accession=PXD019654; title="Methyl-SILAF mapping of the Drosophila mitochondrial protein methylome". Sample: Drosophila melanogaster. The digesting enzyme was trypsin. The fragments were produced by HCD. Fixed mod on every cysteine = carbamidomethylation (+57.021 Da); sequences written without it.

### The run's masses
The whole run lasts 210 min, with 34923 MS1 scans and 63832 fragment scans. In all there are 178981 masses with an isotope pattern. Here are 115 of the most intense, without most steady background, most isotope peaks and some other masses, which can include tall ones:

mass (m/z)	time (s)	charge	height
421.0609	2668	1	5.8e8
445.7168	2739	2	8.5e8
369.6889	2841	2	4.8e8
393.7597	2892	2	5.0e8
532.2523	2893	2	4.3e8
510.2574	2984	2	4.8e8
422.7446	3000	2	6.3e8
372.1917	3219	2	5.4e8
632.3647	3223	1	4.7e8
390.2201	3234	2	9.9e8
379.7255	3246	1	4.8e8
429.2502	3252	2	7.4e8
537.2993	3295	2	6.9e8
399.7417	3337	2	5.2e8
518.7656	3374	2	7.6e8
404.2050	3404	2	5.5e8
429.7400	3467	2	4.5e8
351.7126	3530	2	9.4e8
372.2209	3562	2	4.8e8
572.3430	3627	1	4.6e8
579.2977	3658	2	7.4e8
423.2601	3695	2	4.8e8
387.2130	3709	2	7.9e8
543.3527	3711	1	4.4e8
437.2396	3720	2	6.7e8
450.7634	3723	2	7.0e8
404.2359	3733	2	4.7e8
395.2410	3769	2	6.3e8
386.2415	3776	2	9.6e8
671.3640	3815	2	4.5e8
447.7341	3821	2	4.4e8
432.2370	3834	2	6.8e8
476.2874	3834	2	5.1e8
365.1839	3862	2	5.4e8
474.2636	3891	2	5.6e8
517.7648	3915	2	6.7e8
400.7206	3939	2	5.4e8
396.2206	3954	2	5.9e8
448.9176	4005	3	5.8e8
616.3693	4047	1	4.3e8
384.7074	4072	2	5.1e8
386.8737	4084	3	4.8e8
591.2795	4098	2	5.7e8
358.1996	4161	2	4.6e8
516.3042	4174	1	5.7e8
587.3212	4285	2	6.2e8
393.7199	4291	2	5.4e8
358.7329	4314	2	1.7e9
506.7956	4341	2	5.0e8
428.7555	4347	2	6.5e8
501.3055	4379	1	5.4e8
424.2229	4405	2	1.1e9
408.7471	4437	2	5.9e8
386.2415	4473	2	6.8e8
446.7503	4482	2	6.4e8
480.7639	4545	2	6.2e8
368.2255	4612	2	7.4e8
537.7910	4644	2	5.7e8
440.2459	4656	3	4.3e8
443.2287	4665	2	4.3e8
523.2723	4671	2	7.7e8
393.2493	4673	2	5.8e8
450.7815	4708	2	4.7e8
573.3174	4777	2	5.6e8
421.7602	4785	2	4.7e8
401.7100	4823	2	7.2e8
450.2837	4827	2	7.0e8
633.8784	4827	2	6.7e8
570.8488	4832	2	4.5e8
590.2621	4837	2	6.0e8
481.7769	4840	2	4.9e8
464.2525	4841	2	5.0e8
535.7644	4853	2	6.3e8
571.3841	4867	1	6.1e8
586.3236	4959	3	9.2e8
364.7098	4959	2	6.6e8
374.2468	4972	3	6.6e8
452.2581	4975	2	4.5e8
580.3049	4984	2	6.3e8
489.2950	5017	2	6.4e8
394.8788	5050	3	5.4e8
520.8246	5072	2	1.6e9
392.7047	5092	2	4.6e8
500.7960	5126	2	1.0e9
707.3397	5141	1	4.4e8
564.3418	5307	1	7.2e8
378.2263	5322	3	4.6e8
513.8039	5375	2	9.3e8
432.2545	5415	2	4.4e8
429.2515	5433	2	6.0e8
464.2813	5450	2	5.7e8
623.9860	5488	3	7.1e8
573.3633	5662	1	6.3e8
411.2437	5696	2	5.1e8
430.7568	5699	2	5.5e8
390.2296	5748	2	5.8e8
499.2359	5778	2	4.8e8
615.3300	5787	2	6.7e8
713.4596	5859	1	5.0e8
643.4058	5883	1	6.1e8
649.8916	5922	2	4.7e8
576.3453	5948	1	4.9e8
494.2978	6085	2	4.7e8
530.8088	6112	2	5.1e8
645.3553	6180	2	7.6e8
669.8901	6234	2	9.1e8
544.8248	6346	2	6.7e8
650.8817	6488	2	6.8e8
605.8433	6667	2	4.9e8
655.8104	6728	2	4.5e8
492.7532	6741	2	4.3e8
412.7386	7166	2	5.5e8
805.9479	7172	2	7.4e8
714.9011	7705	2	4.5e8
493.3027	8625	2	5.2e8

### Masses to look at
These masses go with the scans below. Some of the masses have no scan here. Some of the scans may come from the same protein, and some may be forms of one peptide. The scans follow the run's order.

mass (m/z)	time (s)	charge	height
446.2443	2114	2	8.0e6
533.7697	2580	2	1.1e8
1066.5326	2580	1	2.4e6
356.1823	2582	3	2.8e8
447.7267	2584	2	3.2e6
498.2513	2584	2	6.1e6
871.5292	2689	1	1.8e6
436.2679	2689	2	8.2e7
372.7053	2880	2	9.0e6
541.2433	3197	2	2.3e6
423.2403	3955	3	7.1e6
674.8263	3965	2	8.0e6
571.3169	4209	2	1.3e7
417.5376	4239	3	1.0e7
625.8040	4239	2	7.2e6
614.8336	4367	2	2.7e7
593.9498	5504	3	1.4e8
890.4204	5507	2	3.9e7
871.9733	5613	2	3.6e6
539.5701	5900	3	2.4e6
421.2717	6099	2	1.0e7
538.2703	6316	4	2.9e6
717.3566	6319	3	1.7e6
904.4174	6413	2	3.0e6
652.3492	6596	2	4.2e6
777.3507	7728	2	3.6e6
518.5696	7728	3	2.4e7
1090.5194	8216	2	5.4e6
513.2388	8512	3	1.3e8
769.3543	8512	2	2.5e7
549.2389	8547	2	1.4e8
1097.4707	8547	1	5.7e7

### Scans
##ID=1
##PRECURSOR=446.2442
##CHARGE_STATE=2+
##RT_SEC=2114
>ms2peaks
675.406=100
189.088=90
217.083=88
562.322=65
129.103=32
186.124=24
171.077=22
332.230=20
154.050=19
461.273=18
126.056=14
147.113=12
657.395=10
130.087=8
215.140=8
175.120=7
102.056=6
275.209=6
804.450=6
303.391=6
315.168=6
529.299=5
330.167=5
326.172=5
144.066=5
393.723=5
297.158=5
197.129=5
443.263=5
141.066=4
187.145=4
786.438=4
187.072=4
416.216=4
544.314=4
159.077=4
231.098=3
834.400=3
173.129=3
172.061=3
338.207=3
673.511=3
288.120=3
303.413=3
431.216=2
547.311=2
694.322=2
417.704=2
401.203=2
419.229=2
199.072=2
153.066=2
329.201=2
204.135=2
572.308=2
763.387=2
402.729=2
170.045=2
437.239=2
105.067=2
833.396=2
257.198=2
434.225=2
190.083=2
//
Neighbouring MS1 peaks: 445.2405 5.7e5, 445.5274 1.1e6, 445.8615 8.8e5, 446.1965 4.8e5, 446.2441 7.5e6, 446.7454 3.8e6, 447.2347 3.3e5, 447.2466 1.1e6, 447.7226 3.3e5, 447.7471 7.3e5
Match: SELTEGKK (very strong, 99%)
Peak labels:
102.056	Imm-E
129.103	y1-H2O
130.087	y1-NH3
147.113	y1
159.077	EG-CO internal
186.124	GK internal
187.072	EG internal
187.145	LT-CO internal
189.088	a2
197.129	LT-H2O internal
199.072	b2-H2O
215.140	LT internal
217.083	b2
231.098	TE internal
257.198	y2-H2O
275.209	y2
288.120	TEG internal
297.158	EGK-H2O internal
315.168	EGK internal
329.201	y6-H2O++
330.167	b3
332.230	y3
338.207	y6++
393.723	y7-H2O++
401.203	LTEG internal
402.729	y7++
416.216	TEGK internal
431.216	b4
437.239	precursor-H2O++
443.263	y4-H2O
461.273	y4
544.314	y5-H2O
562.322	y5
657.395	y6-H2O
675.406	y6
786.438	y7-H2O
804.450	y7

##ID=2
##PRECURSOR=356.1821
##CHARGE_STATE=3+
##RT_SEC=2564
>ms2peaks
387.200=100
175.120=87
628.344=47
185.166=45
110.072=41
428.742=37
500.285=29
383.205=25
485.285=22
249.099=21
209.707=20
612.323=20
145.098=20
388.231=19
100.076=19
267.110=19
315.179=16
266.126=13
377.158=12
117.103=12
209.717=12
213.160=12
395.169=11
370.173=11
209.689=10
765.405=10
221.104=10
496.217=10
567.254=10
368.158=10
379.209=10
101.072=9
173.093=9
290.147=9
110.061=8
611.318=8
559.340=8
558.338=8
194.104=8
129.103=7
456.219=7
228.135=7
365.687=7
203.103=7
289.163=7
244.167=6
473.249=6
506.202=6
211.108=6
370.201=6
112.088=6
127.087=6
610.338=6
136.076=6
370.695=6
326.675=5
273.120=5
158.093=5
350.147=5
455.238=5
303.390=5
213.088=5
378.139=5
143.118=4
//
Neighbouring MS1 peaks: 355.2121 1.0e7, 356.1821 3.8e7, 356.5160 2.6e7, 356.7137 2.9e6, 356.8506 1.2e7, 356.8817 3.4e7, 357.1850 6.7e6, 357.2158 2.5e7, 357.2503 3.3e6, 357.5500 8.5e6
Match: ATEHQIPDR (very strong, 99%)
Peak labels:
101.072	Imm-Q
110.072	Imm-H
112.088	Imm-R-NH3
145.098	a2
158.093	y1-NH3
173.093	b2
175.120	y1
194.104	y3++
213.088	PD internal
249.099	EH-H2O internal
266.126	HQ internal
267.110	EH internal
273.120	y2-NH3
290.147	y2
350.147	TEH-H2O internal
368.158	TEH internal
370.173	y3-NH3
377.158	EHQ-H2O internal
379.209	HQI internal
383.205	y6++
387.200	y3
395.169	EHQ internal
496.217	TEHQ internal
500.285	y4
567.254	b5
610.338	y5-H2O
611.318	y5-NH3
628.344	y5
765.405	y6

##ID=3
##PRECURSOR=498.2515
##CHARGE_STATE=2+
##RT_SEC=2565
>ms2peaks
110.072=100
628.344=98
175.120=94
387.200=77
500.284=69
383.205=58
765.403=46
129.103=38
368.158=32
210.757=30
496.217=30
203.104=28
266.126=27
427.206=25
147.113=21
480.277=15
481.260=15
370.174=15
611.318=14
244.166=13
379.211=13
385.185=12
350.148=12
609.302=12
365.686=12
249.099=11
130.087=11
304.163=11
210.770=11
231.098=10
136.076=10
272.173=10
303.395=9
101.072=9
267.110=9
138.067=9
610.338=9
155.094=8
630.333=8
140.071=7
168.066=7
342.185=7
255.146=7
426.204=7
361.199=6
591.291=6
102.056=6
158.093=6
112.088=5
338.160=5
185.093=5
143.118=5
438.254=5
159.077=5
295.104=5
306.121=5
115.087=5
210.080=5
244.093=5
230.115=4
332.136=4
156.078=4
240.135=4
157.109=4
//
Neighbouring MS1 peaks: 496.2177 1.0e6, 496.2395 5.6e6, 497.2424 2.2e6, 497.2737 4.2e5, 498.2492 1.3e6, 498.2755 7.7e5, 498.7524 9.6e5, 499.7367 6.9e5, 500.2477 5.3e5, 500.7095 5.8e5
Relative to scan 2, this peptide measures about 71.04 Da lighter. The peaks in common include scan 2's y1, y3, y4, y5, y6 and y6++. Shifted by that mass: that scan's b5 to 496.217 (b4 here).
Match: TEHQIPDR (very strong, 99%)
Peak labels:
101.072	Imm-Q
102.056	Imm-E
110.072	Imm-H
112.088	Imm-R-NH3
157.109	y1-H2O
158.093	y1-NH3
175.120	y1
203.104	a2
231.098	b2
249.099	EH-H2O internal
266.126	HQ internal
267.110	EH internal
350.148	b3-H2O
368.158	b3
370.174	y3-NH3
379.211	HQI internal
383.205	y6++
387.200	y3
496.217	b4
500.284	y4
591.291	b5-H2O
609.302	b5
610.338	y5-H2O
611.318	y5-NH3
628.344	y5
765.403	y6

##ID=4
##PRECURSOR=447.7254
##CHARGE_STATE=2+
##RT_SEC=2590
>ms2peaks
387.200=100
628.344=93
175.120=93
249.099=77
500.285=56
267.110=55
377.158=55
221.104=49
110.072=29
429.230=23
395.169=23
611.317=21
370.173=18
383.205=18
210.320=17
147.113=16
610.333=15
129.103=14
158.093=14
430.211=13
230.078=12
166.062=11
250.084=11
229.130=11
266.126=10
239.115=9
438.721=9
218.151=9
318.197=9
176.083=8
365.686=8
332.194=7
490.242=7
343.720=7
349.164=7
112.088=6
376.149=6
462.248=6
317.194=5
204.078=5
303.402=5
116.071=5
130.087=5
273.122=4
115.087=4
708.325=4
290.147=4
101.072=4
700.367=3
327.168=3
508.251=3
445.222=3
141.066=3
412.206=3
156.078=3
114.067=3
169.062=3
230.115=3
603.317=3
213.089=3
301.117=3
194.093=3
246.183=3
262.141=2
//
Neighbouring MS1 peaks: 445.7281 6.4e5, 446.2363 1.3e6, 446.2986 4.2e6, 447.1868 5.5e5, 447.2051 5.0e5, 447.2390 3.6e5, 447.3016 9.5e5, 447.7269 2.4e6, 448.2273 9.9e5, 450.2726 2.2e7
Compared with scan 3, this peptide measures about 101.05 Da lighter. The two peak together, so the shorter may have broken off the longer in the ion source. Recurring here: that scan's y1, y3, y4, y5 and y6++. Shifted by that mass: scan 3's b3 to 267.110 (b2 here), b4 to 395.169 (b3 here), b5 to 508.251 (b4 here).
Match: EHQIPDR (very strong, 99%)
Peak labels:
101.072	Imm-Q
110.072	Imm-H
112.088	Imm-R-NH3
158.093	y1-NH3
175.120	y1
213.089	PD internal
239.115	a2
249.099	b2-H2O
266.126	HQ internal
267.110	b2
273.122	y2-NH3
290.147	y2
370.173	y3-NH3
377.158	b3-H2O
383.205	y6++
387.200	y3
395.169	b3
438.721	precursor-H2O++
490.242	b4-H2O
500.285	y4
508.251	b4
610.333	y5-H2O
611.317	y5-NH3
628.344	y5

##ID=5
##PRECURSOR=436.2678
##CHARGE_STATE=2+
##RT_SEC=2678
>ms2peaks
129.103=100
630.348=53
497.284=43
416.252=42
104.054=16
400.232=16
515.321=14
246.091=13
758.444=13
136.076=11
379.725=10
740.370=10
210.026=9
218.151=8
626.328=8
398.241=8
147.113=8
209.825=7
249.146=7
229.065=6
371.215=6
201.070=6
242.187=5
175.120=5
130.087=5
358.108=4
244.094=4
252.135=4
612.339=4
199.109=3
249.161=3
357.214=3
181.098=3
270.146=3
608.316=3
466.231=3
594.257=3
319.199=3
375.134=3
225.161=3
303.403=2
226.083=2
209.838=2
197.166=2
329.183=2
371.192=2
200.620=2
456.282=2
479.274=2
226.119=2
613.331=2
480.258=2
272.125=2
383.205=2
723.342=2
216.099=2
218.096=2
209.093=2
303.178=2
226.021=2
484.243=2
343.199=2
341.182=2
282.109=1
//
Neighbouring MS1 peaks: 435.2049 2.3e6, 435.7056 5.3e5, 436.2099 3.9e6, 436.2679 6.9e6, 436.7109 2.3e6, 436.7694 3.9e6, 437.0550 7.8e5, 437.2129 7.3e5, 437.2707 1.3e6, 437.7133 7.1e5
Match: LKDVPTAK (very strong, 99%)
Peak labels:
129.103	y1-H2O
130.087	y1-NH3
147.113	y1
218.151	y2
225.161	b2-NH3
242.187	b2
249.161	y5-H2O++
252.135	PTA-H2O internal
270.146	PTA internal
319.199	y3
343.199	KDV internal
357.214	b3
371.215	y7-NH3++
379.725	y7++
398.241	y4-H2O
416.252	y4
456.282	b4
515.321	y5
612.339	y6-H2O
630.348	y6
758.444	y7

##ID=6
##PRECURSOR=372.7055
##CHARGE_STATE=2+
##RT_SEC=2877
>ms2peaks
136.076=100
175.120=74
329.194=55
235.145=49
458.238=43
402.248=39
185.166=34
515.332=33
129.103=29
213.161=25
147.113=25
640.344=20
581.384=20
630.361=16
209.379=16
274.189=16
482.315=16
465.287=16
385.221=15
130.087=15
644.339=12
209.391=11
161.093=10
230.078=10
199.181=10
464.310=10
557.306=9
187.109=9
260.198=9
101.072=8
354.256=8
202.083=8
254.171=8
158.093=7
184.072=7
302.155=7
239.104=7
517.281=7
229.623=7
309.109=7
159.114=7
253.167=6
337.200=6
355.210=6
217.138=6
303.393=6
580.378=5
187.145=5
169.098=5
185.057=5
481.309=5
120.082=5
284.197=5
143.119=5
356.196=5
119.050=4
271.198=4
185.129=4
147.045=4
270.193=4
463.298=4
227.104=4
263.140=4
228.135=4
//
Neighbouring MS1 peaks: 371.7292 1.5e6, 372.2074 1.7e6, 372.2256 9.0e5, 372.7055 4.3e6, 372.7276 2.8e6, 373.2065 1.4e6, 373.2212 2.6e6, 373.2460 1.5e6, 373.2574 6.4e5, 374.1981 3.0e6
Match: GGDLLNR (weak, 50%)
Peak labels:
158.093	y1-NH3
175.120	y1
202.083	a3
230.078	b3
385.221	y3-NH3
402.248	y3
515.332	y4
630.361	y5

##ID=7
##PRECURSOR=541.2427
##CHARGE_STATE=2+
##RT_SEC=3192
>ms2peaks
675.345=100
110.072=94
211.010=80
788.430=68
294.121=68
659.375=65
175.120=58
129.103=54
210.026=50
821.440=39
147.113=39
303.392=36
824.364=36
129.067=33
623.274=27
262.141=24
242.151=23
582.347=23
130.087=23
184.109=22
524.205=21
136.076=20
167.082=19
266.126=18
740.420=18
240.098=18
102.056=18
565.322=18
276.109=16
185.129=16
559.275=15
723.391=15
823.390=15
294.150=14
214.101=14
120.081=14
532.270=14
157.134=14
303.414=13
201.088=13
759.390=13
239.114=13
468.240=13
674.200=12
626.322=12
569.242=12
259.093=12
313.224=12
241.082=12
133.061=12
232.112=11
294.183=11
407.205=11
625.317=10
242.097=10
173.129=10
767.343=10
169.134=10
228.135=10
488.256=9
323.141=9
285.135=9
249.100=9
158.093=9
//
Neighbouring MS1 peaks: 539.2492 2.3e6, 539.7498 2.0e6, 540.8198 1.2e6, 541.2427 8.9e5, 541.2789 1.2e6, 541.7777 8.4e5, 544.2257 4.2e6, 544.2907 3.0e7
Match: EESLVDDM(ox)K (moderate, 80%)
Peak labels:
102.056	a1
129.103	y1-H2O
130.087	y1-NH3
147.113	y1
241.082	b2-H2O
259.093	b2
294.150	y2
524.205	y4
559.275	y5-CH4SO
623.274	y5
759.390	y7-CH4SO
823.390	y7

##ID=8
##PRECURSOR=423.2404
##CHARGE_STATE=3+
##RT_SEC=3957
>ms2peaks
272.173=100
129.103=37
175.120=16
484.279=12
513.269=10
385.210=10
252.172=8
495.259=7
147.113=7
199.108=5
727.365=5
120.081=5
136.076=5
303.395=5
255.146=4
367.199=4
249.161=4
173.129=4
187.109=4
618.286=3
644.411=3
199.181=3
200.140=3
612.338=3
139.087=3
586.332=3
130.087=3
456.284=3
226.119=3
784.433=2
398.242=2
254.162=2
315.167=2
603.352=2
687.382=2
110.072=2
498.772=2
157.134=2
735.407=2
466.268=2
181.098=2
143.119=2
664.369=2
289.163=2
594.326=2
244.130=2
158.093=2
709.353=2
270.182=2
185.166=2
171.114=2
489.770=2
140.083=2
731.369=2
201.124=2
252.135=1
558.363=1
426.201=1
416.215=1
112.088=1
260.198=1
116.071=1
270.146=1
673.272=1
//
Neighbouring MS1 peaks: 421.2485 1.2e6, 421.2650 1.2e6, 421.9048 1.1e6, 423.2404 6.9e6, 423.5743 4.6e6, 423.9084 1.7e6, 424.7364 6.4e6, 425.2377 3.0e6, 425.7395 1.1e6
Match: (fo)-LKDVPTAKDPR (strong, 90%)
Peak labels:
112.088	Imm-R-NH3
158.093	y1-NH3
171.114	PT-CO internal
175.120	y1
181.098	PT-H2O internal
199.108	PT internal
200.140	AK internal
244.130	KD internal
252.135	PTA-H2O internal
252.172	b2-H2O
254.162	y2-H2O
255.146	y2-NH3
270.146	PTA internal
270.182	b2
272.173	y2
315.167	AKD internal
367.199	b3-H2O
385.210	b3
398.242	PTAK internal
416.215	TAKD internal
456.284	a4
466.268	b4-H2O
484.279	b4
489.770	b9-H2O++
498.772	b9++
513.269	PTAKD internal
586.332	y5
664.369	b6-H2O
687.382	y6
735.407	b7-H2O
784.433	y7

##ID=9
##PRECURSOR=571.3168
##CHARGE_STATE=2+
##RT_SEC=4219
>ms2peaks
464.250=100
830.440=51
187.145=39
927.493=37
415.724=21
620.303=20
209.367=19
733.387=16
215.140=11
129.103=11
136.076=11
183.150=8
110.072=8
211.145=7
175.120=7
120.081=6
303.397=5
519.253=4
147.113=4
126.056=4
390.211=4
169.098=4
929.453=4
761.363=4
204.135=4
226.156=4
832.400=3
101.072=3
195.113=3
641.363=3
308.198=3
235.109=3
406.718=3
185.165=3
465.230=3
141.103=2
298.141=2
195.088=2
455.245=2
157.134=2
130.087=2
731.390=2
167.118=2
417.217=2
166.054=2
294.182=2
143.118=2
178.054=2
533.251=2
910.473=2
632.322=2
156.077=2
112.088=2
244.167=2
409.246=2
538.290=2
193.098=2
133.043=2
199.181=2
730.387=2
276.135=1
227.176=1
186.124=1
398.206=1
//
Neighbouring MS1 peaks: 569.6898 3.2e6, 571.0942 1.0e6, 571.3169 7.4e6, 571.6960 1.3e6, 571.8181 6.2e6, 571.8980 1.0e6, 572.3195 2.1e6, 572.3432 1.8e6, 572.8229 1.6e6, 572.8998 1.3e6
Match: TLPPLTESQR (very strong, 99%)
Peak labels:
101.072	Imm-Q
112.088	Imm-R-NH3
167.118	PP-CO internal
175.120	y1
183.150	LP-CO internal
187.145	a2
195.113	PP internal
211.145	LP internal
215.140	b2
294.182	b3-H2O
308.198	LPP internal
390.211	y3
406.718	y7-H2O++
409.246	b4
415.724	y7++
455.245	y8-H2O++
464.250	y8++
519.253	y4
538.290	PPLTE internal
620.303	y5
733.387	y6
830.440	y7
910.473	y8-NH3
927.493	y8

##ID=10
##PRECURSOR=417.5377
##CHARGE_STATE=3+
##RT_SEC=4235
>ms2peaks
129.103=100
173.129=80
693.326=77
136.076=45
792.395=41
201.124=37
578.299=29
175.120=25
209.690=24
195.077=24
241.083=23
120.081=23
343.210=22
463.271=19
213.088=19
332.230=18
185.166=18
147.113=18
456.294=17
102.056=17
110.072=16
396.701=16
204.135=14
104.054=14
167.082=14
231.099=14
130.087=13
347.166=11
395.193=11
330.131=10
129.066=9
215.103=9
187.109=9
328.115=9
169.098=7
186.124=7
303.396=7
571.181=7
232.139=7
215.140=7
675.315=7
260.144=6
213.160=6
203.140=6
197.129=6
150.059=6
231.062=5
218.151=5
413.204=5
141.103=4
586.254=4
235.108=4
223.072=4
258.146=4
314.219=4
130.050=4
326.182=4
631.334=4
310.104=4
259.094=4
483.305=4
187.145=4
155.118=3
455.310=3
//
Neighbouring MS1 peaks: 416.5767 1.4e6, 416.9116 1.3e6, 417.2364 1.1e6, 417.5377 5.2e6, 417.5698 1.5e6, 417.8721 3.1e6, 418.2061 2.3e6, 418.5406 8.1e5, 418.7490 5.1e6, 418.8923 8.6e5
Match: EESLVDDMKGK (very strong, 99%)
Peak labels:
102.056	a1
104.054	Imm-M
129.103	y1-H2O
130.087	y1-NH3
147.113	y1
186.124	y2-H2O
187.109	y2-NH3
204.135	y2
231.099	a2
232.139	y4++
241.083	b2-H2O
259.094	b2
314.219	y3-H2O
328.115	b3-H2O
330.131	VDD internal
332.230	y3
347.166	y6++
396.701	y7++
463.271	y4
578.299	y5
675.315	y6-H2O
693.326	y6
792.395	y7

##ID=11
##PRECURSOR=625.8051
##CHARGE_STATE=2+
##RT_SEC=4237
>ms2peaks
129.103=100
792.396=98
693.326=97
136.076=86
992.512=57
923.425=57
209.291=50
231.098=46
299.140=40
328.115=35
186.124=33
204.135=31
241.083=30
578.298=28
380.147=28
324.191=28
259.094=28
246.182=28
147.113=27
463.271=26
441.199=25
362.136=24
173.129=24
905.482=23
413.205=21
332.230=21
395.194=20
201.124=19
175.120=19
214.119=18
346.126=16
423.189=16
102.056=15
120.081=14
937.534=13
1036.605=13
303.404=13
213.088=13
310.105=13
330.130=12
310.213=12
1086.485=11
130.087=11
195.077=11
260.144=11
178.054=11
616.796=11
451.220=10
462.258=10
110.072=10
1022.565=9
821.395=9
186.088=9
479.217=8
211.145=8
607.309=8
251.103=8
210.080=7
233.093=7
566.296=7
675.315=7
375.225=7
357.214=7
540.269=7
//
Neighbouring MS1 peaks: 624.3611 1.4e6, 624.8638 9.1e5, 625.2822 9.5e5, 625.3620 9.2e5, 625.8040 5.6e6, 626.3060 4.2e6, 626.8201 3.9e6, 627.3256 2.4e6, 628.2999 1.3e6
Same neutral mass as scan 10, at another charge and at about the same time. Shared peaks include that scan's b2, y1, y2, y3, y4, y5, y6 and y7.
Match: EESLVDDMKGK (very strong, 99%)
Peak labels:
102.056	a1
129.103	y1-H2O
130.087	y1-NH3
147.113	y1
173.129	SL-CO internal
186.124	y2-H2O
201.124	SL internal
204.135	y2
231.098	a2
241.083	b2-H2O
259.094	b2
260.144	MK internal
328.115	b3-H2O
330.130	VDD internal
332.230	y3
346.126	b3
441.199	b4-H2O
463.271	y4
540.269	b5-H2O
578.298	y5
616.796	precursor-H2O++
675.315	y6-H2O
693.326	y6
792.396	y7
905.482	y8
992.512	y9
1086.485	b10-H2O

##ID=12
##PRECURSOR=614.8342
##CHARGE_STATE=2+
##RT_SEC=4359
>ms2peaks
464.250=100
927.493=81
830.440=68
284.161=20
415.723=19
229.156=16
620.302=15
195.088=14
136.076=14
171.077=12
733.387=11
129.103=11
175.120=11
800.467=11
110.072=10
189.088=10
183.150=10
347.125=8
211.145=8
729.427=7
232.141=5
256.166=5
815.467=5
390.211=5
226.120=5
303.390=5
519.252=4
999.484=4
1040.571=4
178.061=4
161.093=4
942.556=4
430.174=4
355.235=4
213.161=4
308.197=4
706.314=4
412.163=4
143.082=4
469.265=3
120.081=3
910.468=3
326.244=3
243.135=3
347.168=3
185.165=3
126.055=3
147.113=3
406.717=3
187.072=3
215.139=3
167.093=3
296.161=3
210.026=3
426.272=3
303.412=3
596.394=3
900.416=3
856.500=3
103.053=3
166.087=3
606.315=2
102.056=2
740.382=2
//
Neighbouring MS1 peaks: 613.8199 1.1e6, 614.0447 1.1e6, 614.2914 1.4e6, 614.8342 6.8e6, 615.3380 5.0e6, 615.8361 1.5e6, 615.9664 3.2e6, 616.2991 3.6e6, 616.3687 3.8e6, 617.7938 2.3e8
Against scan 9, the neutral mass is about 87.03 Da heavier. Shared peaks include scan 9's y3, y4, y5, y6, y7, y7++, y8 and y8++.
Match: STLPPLTESQR (very strong, 99%)
Peak labels:
102.056	Imm-E
161.093	a2
171.077	b2-H2O
175.120	y1
183.150	LP-CO internal
189.088	b2
211.145	LP internal
215.139	TL internal
284.161	b3-H2O
308.197	LPP internal
390.211	y3
406.717	y7-H2O++
415.723	y7++
464.250	y8++
519.252	y4
606.315	precursor-NH3++
620.302	y5
733.387	y6
830.440	y7
910.468	y8-NH3
927.493	y8
1040.571	y9

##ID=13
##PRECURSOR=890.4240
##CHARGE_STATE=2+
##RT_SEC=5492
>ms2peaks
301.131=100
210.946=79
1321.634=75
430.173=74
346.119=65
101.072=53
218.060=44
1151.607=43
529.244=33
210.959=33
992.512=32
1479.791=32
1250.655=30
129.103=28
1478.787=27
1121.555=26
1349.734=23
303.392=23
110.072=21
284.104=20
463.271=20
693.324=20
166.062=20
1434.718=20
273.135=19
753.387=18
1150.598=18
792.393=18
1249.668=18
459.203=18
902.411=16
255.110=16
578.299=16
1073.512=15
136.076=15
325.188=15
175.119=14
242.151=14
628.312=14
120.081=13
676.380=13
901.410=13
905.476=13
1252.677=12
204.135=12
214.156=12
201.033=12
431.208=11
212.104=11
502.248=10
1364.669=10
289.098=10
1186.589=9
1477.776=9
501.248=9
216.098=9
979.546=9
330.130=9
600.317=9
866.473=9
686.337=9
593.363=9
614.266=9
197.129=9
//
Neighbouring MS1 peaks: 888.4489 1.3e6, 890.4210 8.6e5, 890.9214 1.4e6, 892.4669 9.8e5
Relative to scan 11, the neutral mass is about 529.24 Da heavier. Shared peaks include that scan's y2, y4, y5, y6, y7, y8 and y9.
Match: GCQIAEESLVDDMKGK (very strong, 99%)
Peak labels:
101.072	Imm-Q
129.103	y1-H2O
204.135	y2
218.060	b2
330.130	AEE internal
346.119	b3
431.208	a4
459.203	b4
463.271	y4
578.299	y5
693.324	y6
792.393	y7
905.476	y8
992.512	y9
1121.555	y10
1321.634	y12
1434.718	y13

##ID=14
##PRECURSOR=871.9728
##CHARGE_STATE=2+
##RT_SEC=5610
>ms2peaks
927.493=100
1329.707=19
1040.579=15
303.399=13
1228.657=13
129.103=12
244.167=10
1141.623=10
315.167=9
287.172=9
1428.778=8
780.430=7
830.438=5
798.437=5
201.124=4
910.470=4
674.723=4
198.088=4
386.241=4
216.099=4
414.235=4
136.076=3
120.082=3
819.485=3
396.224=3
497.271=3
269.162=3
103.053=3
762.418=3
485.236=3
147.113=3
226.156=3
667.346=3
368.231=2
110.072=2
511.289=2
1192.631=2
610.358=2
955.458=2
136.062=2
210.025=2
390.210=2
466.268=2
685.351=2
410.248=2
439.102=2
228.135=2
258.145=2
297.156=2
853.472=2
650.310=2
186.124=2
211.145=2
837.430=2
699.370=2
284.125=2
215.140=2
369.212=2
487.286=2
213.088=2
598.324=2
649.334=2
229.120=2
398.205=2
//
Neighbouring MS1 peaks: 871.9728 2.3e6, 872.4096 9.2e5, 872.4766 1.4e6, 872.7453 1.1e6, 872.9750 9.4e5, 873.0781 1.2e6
Compared with scan 12, the neutral mass is about 514.28 Da heavier. Recurring here: scan 12's y3, y7, y8 and y9.
Match: GTGVVTSTLPPLTESQR (very strong, 99%)
Peak labels:
198.088	b3-H2O
201.124	VT internal
211.145	LP internal
215.140	TL internal
216.099	b3
258.145	TGV internal
287.172	a4
297.156	b4-H2O
315.167	b4
386.241	a5
390.210	y3
396.224	b5-H2O
414.235	b5
497.271	b6-H2O
685.351	b8-H2O
798.437	b9-H2O
830.438	y7
910.470	y8-NH3
927.493	y8
1040.579	y9
1141.623	y10
1228.657	y11
1329.707	y12
1428.778	y13

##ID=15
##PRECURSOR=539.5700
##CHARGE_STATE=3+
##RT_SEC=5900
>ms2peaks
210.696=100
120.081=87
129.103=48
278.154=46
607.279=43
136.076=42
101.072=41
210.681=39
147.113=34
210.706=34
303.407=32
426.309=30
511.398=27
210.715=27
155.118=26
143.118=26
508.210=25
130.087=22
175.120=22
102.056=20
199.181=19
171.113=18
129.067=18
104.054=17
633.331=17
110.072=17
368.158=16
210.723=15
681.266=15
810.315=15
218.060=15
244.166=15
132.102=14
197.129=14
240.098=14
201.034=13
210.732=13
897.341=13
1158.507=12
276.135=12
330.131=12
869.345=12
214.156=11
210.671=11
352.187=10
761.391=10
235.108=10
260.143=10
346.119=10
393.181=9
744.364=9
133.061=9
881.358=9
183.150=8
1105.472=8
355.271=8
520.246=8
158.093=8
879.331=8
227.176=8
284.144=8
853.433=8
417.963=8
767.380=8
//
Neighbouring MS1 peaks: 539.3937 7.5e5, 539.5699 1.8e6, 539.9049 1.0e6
Relative to scan 13, this peptide measures about 163.15 Da lighter. Recurring here: scan 13's b2 and b3. Shifted by that mass: that scan's y12 to 1158.507 (y10 here).
Match: GCQIAEESLVDDMK and a sodium ion in place of a proton (+21.982 Da), position not fixed by the fragments (strong, 90%)
Peak labels:
101.072	Imm-Q
102.056	Imm-E
104.054	Imm-M
129.103	y1-H2O
130.087	y1-NH3
147.113	y1
218.060	b2
260.143	y2-H2O
278.154	y2
330.131	VDD internal
346.119	b3
393.181	y3
508.210	y4
607.279	y5
810.315	b7
869.345	a8
879.331	b8-H2O
897.341	b8
1158.507	y10

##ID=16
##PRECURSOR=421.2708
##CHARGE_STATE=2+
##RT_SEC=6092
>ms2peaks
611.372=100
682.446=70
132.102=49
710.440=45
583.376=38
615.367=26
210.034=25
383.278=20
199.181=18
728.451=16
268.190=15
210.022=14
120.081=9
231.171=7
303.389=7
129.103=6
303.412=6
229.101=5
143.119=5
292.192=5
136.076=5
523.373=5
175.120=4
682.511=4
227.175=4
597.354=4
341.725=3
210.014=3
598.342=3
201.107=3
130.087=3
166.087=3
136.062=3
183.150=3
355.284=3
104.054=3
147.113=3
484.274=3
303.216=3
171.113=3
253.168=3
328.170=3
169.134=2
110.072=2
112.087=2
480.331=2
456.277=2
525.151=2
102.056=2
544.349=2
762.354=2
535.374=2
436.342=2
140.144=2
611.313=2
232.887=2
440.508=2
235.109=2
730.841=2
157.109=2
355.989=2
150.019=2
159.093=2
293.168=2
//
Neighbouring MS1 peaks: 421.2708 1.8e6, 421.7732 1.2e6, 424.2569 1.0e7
Match: LIRPMVL (very strong, 99%)
Peak labels:
104.054	Imm-M
112.087	Imm-R-NH3
132.102	y1
199.181	a2
201.107	PM-CO internal
227.175	b2
229.101	PM internal
231.171	y2
328.170	PMV internal
355.284	a3
383.278	b3
480.331	b4
484.274	RPMV internal
583.376	a5
598.342	y5-NH3
611.372	b5
615.367	y5
682.446	a6
710.440	b6
728.451	y6

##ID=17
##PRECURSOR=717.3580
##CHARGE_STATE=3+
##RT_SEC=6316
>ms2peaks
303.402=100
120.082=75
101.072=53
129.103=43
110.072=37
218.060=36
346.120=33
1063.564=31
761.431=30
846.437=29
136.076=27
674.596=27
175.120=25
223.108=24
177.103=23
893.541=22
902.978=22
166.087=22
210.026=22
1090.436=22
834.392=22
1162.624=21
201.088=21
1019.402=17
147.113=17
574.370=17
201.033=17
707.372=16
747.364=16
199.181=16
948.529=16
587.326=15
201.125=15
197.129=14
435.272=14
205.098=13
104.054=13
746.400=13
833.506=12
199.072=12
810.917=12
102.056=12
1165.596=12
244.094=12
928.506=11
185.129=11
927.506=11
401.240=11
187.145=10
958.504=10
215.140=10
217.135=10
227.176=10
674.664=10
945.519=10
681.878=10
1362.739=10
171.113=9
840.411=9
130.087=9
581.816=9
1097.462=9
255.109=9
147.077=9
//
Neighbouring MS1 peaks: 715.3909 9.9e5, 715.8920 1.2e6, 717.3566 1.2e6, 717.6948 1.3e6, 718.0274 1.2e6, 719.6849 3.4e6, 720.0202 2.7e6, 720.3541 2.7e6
Against scan 13, this peptide measures about 370.22 Da heavier. Recurring here: that scan's b2 and b3. Moved by the same mass: scan 13's y4 to 833.506 (y7 here), y5 to 948.529 (y8 here), y6 to 1063.564 (y9 here), y7 to 1162.624 (y10 here), y9 to 1362.739 (y12 here).
Match: GCQIAEESLVDDMKGKLTR (very strong, 99%)
Peak labels:
101.072	Imm-Q
102.056	Imm-E
104.054	Imm-M
175.120	y1
218.060	b2
346.120	b3
574.370	y5
581.816	y10++
681.878	y12++
746.400	y13++
810.917	y14++
833.506	y7
846.437	y15++
902.978	y16++
948.529	y8
958.504	y17-NH3++
1063.564	y9
1162.624	y10
1362.739	y12

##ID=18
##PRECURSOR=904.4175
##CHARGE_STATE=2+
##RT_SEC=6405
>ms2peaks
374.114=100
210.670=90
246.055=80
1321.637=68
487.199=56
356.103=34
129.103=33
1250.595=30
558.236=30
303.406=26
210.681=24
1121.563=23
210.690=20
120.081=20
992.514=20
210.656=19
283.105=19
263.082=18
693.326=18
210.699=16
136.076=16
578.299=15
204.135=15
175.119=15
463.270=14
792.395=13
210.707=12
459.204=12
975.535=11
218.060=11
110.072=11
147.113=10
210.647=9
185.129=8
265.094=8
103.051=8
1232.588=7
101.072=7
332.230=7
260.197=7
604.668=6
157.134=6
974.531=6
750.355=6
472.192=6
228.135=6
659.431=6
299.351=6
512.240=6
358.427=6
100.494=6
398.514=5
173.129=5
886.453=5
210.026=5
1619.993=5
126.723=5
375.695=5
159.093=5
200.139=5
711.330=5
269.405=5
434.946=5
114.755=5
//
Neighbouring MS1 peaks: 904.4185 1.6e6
Relative to scan 13, this peptide measures about 27.99 Da heavier. Shared peaks include scan 13's y2, y4, y5, y6, y7, y9, y10 and y12. Shifted by that mass: scan 13's b3 to 374.114, b4 to 487.199.
Match: (fo)-GCQIAEESLVDDMKGK (strong, 90%)
Peak labels:
101.072	Imm-Q
129.103	y1-H2O
147.113	y1
157.134	IA-CO internal
185.129	IA internal
204.135	y2
218.060	a2
246.055	b2
332.230	y3
356.103	b3-H2O
374.114	b3
459.204	a4
463.270	y4
487.199	b4
558.236	b5
578.299	y5
693.326	y6
792.395	y7
992.514	y9
1121.563	y10
1232.588	y11-H2O
1250.595	y11
1321.637	y12

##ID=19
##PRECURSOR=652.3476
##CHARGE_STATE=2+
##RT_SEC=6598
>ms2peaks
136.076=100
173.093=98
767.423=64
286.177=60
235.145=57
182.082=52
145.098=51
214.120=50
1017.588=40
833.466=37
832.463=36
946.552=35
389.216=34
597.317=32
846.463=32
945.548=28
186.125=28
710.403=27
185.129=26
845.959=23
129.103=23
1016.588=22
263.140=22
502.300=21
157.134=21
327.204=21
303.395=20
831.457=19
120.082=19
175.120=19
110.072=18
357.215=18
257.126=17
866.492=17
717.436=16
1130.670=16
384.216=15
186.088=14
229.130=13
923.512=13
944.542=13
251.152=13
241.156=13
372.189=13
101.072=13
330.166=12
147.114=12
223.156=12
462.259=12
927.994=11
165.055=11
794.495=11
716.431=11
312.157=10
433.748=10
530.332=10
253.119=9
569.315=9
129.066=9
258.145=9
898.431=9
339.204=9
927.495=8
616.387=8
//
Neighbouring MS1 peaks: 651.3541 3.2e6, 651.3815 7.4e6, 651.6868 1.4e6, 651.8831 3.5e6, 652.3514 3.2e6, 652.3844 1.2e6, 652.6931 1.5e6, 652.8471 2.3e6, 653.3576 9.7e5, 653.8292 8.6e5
Match: unassigned
A peptide near this m/z would explain some peaks: TALAIDTIINQK, charge 2, m/z 650.88; its peaks: y1 147.114, b2 173.093, b3 286.177, b4 357.215, y3 389.216, y4 502.300, y6 716.431, y7 831.457, y8 944.542

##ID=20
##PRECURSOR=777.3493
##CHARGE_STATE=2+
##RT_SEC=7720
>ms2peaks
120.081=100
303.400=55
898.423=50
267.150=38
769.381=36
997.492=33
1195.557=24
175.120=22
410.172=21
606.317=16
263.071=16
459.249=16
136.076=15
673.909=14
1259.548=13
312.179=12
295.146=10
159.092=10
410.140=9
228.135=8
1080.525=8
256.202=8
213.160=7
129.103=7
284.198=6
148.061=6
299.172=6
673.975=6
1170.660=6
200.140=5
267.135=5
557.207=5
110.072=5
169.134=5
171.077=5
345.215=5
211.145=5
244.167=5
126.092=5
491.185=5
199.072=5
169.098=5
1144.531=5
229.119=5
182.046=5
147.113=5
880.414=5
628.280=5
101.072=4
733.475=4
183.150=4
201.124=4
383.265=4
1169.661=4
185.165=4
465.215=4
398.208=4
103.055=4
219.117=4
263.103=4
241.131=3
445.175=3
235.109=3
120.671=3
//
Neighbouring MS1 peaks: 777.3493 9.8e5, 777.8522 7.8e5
Match: FFDM(ox)VEYFFHR (very strong, 99%)
Peak labels:
110.072	Imm-H
120.081	Imm-F
136.076	Imm-Y
175.120	y1
201.124	VE-CO internal
229.119	VE internal
235.109	FD-CO internal
263.071	DM(ox) internal
263.103	FD internal
267.150	a2
295.146	b2
312.179	y2
410.140	FDM(ox) internal
410.172	b3
459.249	y3
491.185	DM(ox)VE internal
557.207	b4
606.317	y4
769.381	y5
880.414	y6-H2O
898.423	y6
997.492	y7
1080.525	y8-CH4SO
1144.531	y8
1195.557	y9-CH4SO
1259.548	y9

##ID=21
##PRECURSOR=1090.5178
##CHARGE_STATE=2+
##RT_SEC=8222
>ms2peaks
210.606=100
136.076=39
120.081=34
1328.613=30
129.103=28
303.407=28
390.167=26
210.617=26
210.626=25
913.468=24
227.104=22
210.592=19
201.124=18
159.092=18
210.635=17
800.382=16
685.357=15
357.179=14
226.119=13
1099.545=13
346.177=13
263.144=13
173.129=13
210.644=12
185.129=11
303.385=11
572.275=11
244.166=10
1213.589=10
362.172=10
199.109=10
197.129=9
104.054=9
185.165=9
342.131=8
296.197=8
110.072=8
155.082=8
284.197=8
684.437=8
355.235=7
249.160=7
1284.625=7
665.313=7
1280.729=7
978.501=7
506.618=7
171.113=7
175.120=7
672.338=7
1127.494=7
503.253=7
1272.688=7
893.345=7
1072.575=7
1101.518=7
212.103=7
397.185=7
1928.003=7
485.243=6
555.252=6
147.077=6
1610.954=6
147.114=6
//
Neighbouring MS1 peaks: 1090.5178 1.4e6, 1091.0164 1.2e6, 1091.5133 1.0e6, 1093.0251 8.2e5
Match: not identified

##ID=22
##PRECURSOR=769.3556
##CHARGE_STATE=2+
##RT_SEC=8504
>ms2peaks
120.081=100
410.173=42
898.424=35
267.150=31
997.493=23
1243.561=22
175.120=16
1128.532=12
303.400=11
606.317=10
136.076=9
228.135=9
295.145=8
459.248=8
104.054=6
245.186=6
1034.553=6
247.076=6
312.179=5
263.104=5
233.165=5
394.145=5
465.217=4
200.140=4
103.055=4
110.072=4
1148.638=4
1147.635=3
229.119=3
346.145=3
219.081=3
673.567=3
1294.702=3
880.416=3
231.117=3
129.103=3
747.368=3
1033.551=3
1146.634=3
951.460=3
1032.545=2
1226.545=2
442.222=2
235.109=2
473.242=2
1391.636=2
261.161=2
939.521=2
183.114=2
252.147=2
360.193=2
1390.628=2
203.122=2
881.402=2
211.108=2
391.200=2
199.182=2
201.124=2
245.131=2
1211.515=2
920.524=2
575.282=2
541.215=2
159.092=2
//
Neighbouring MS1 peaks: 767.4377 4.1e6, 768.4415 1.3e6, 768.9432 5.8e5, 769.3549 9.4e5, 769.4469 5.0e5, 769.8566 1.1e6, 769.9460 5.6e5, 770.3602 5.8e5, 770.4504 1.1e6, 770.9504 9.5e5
Compared with scan 20, the neutral mass is about 15.99 Da lighter. The peaks in common include scan 20's b2, b3, y1, y2, y3, y4, y6 and y7. Moved by the same mass: that scan's b4 to 541.215, y8 to 1128.532, y9 to 1243.561.
Match: FFDMVEYFFHR (very strong, 99%)
Peak labels:
104.054	Imm-M
110.072	Imm-H
120.081	Imm-F
136.076	Imm-Y
175.120	y1
201.124	VE-CO internal
203.122	MV-CO internal
211.108	VE-H2O internal
219.081	DM-CO internal
229.119	VE internal
231.117	MV internal
235.109	FD-CO internal
247.076	DM internal
263.104	FD internal
267.150	a2
295.145	b2
312.179	y2
346.145	DMV internal
394.145	FDM internal
410.173	b3
442.222	y3-NH3
459.248	y3
541.215	b4
606.317	y4
880.416	y6-H2O
881.402	y6-NH3
898.424	y6
997.493	y7
1128.532	y8
1243.561	y9
1390.628	y10
1391.636	y10 13C

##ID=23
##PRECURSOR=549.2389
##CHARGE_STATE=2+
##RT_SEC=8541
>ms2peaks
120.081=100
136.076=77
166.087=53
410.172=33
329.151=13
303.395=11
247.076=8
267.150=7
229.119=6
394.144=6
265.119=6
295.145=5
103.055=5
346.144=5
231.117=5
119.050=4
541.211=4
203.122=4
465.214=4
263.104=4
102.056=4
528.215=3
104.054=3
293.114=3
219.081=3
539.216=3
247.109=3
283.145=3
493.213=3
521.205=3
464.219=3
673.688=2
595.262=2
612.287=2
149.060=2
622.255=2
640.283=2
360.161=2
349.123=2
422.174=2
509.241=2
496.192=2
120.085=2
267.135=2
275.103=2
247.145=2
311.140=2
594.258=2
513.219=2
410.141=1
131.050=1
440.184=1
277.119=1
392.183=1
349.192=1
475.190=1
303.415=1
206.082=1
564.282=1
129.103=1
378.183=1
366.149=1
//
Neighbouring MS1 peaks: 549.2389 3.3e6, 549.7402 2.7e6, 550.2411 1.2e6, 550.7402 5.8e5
Relative to scan 22, the neutral mass is about 440.23 Da lighter. Shared peaks include scan 22's b2, b3 and b4. Moved by the same mass: scan 22's y4 to 166.087 (y1 here).
Match: FFDMVEYF (very strong, 99%)
Peak labels:
102.056	Imm-E
104.054	Imm-M
120.081	Imm-F
136.076	Imm-Y
166.087	y1
203.122	MV-CO internal
219.081	DM-CO internal
229.119	VE internal
231.117	MV internal
247.076	DM internal
263.104	FD internal
265.119	EY-CO internal
267.150	a2
275.103	EY-H2O internal
293.114	EY internal
295.145	b2
311.140	y2-H2O
329.151	y2
346.144	DMV internal
360.161	MVE internal
392.183	VEY internal
394.144	FDM internal
410.172	b3
440.184	y3-H2O
475.190	DMVE internal
493.213	FDMV internal
513.219	a4
541.211	b4
612.287	a5
640.283	b5

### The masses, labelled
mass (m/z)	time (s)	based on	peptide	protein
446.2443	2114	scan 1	SELTEGKK	mEFTu1
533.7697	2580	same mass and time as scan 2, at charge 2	ATEHQIPDR	Gdh
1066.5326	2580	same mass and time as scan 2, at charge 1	ATEHQIPDR	Gdh
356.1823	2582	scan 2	ATEHQIPDR	Gdh
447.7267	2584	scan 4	EHQIPDR	Gdh
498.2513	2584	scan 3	TEHQIPDR	Gdh
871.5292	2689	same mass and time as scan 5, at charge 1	LKDVPTAK	Gdh
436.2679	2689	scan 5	LKDVPTAK	Gdh
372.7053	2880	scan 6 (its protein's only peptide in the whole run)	GGDLLNR (uncertain)	lok, if the peptide is right (rests on one peptide)
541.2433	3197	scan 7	EESLVDDM(ox)K (uncertain)	Gdh, if the peptide is right
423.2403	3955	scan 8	(fo)-LKDVPTAKDPR	Gdh
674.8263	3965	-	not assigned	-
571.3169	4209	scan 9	TLPPLTESQR	mEFTu1
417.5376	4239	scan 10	EESLVDDMKGK	Gdh
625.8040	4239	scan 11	EESLVDDMKGK	Gdh
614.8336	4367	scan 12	STLPPLTESQR	mEFTu1
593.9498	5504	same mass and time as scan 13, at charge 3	GCQIAEESLVDDMKGK	Gdh
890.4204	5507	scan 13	GCQIAEESLVDDMKGK	Gdh
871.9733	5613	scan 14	GTGVVTSTLPPLTESQR	mEFTu1
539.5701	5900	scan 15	GCQIAEESLVDDMK and a sodium ion in place of a proton (+21.982 Da), position not fixed by the fragments	Gdh
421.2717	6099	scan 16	LIRPMVL	mEFTu1
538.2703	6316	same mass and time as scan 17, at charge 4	GCQIAEESLVDDMKGKLTR	Gdh
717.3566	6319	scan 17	GCQIAEESLVDDMKGKLTR	Gdh
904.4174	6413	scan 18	(fo)-GCQIAEESLVDDMKGK	Gdh
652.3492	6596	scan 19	not assigned	-
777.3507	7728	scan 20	FFDM(ox)VEYFFHR	Gdh
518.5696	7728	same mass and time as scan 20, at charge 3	FFDM(ox)VEYFFHR	Gdh
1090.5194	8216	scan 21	not assigned	-
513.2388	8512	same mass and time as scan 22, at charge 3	FFDMVEYFFHR	Gdh
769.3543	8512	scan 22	FFDMVEYFFHR	Gdh
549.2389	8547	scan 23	FFDMVEYF	Gdh
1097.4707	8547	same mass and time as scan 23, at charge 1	FFDMVEYF	Gdh

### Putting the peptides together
- Scans 1, 9, 12, 14 and 16: 5 peptides of Elongation factor Tu (mEFTu1, A1Z9E3). These scans cover residues 433-439 and 455-479 of its 489 residues.
- Scans 2, 3, 4, 5, 8, 10, 11, 13, 15, 17, 18, 20, 22 and 23: 11 peptides of Glutamate dehydrogenase, mitochondrial (Gdh, P54385). These scans cover residues 37-86 of its 562 residues. Scan 7 may belong here too.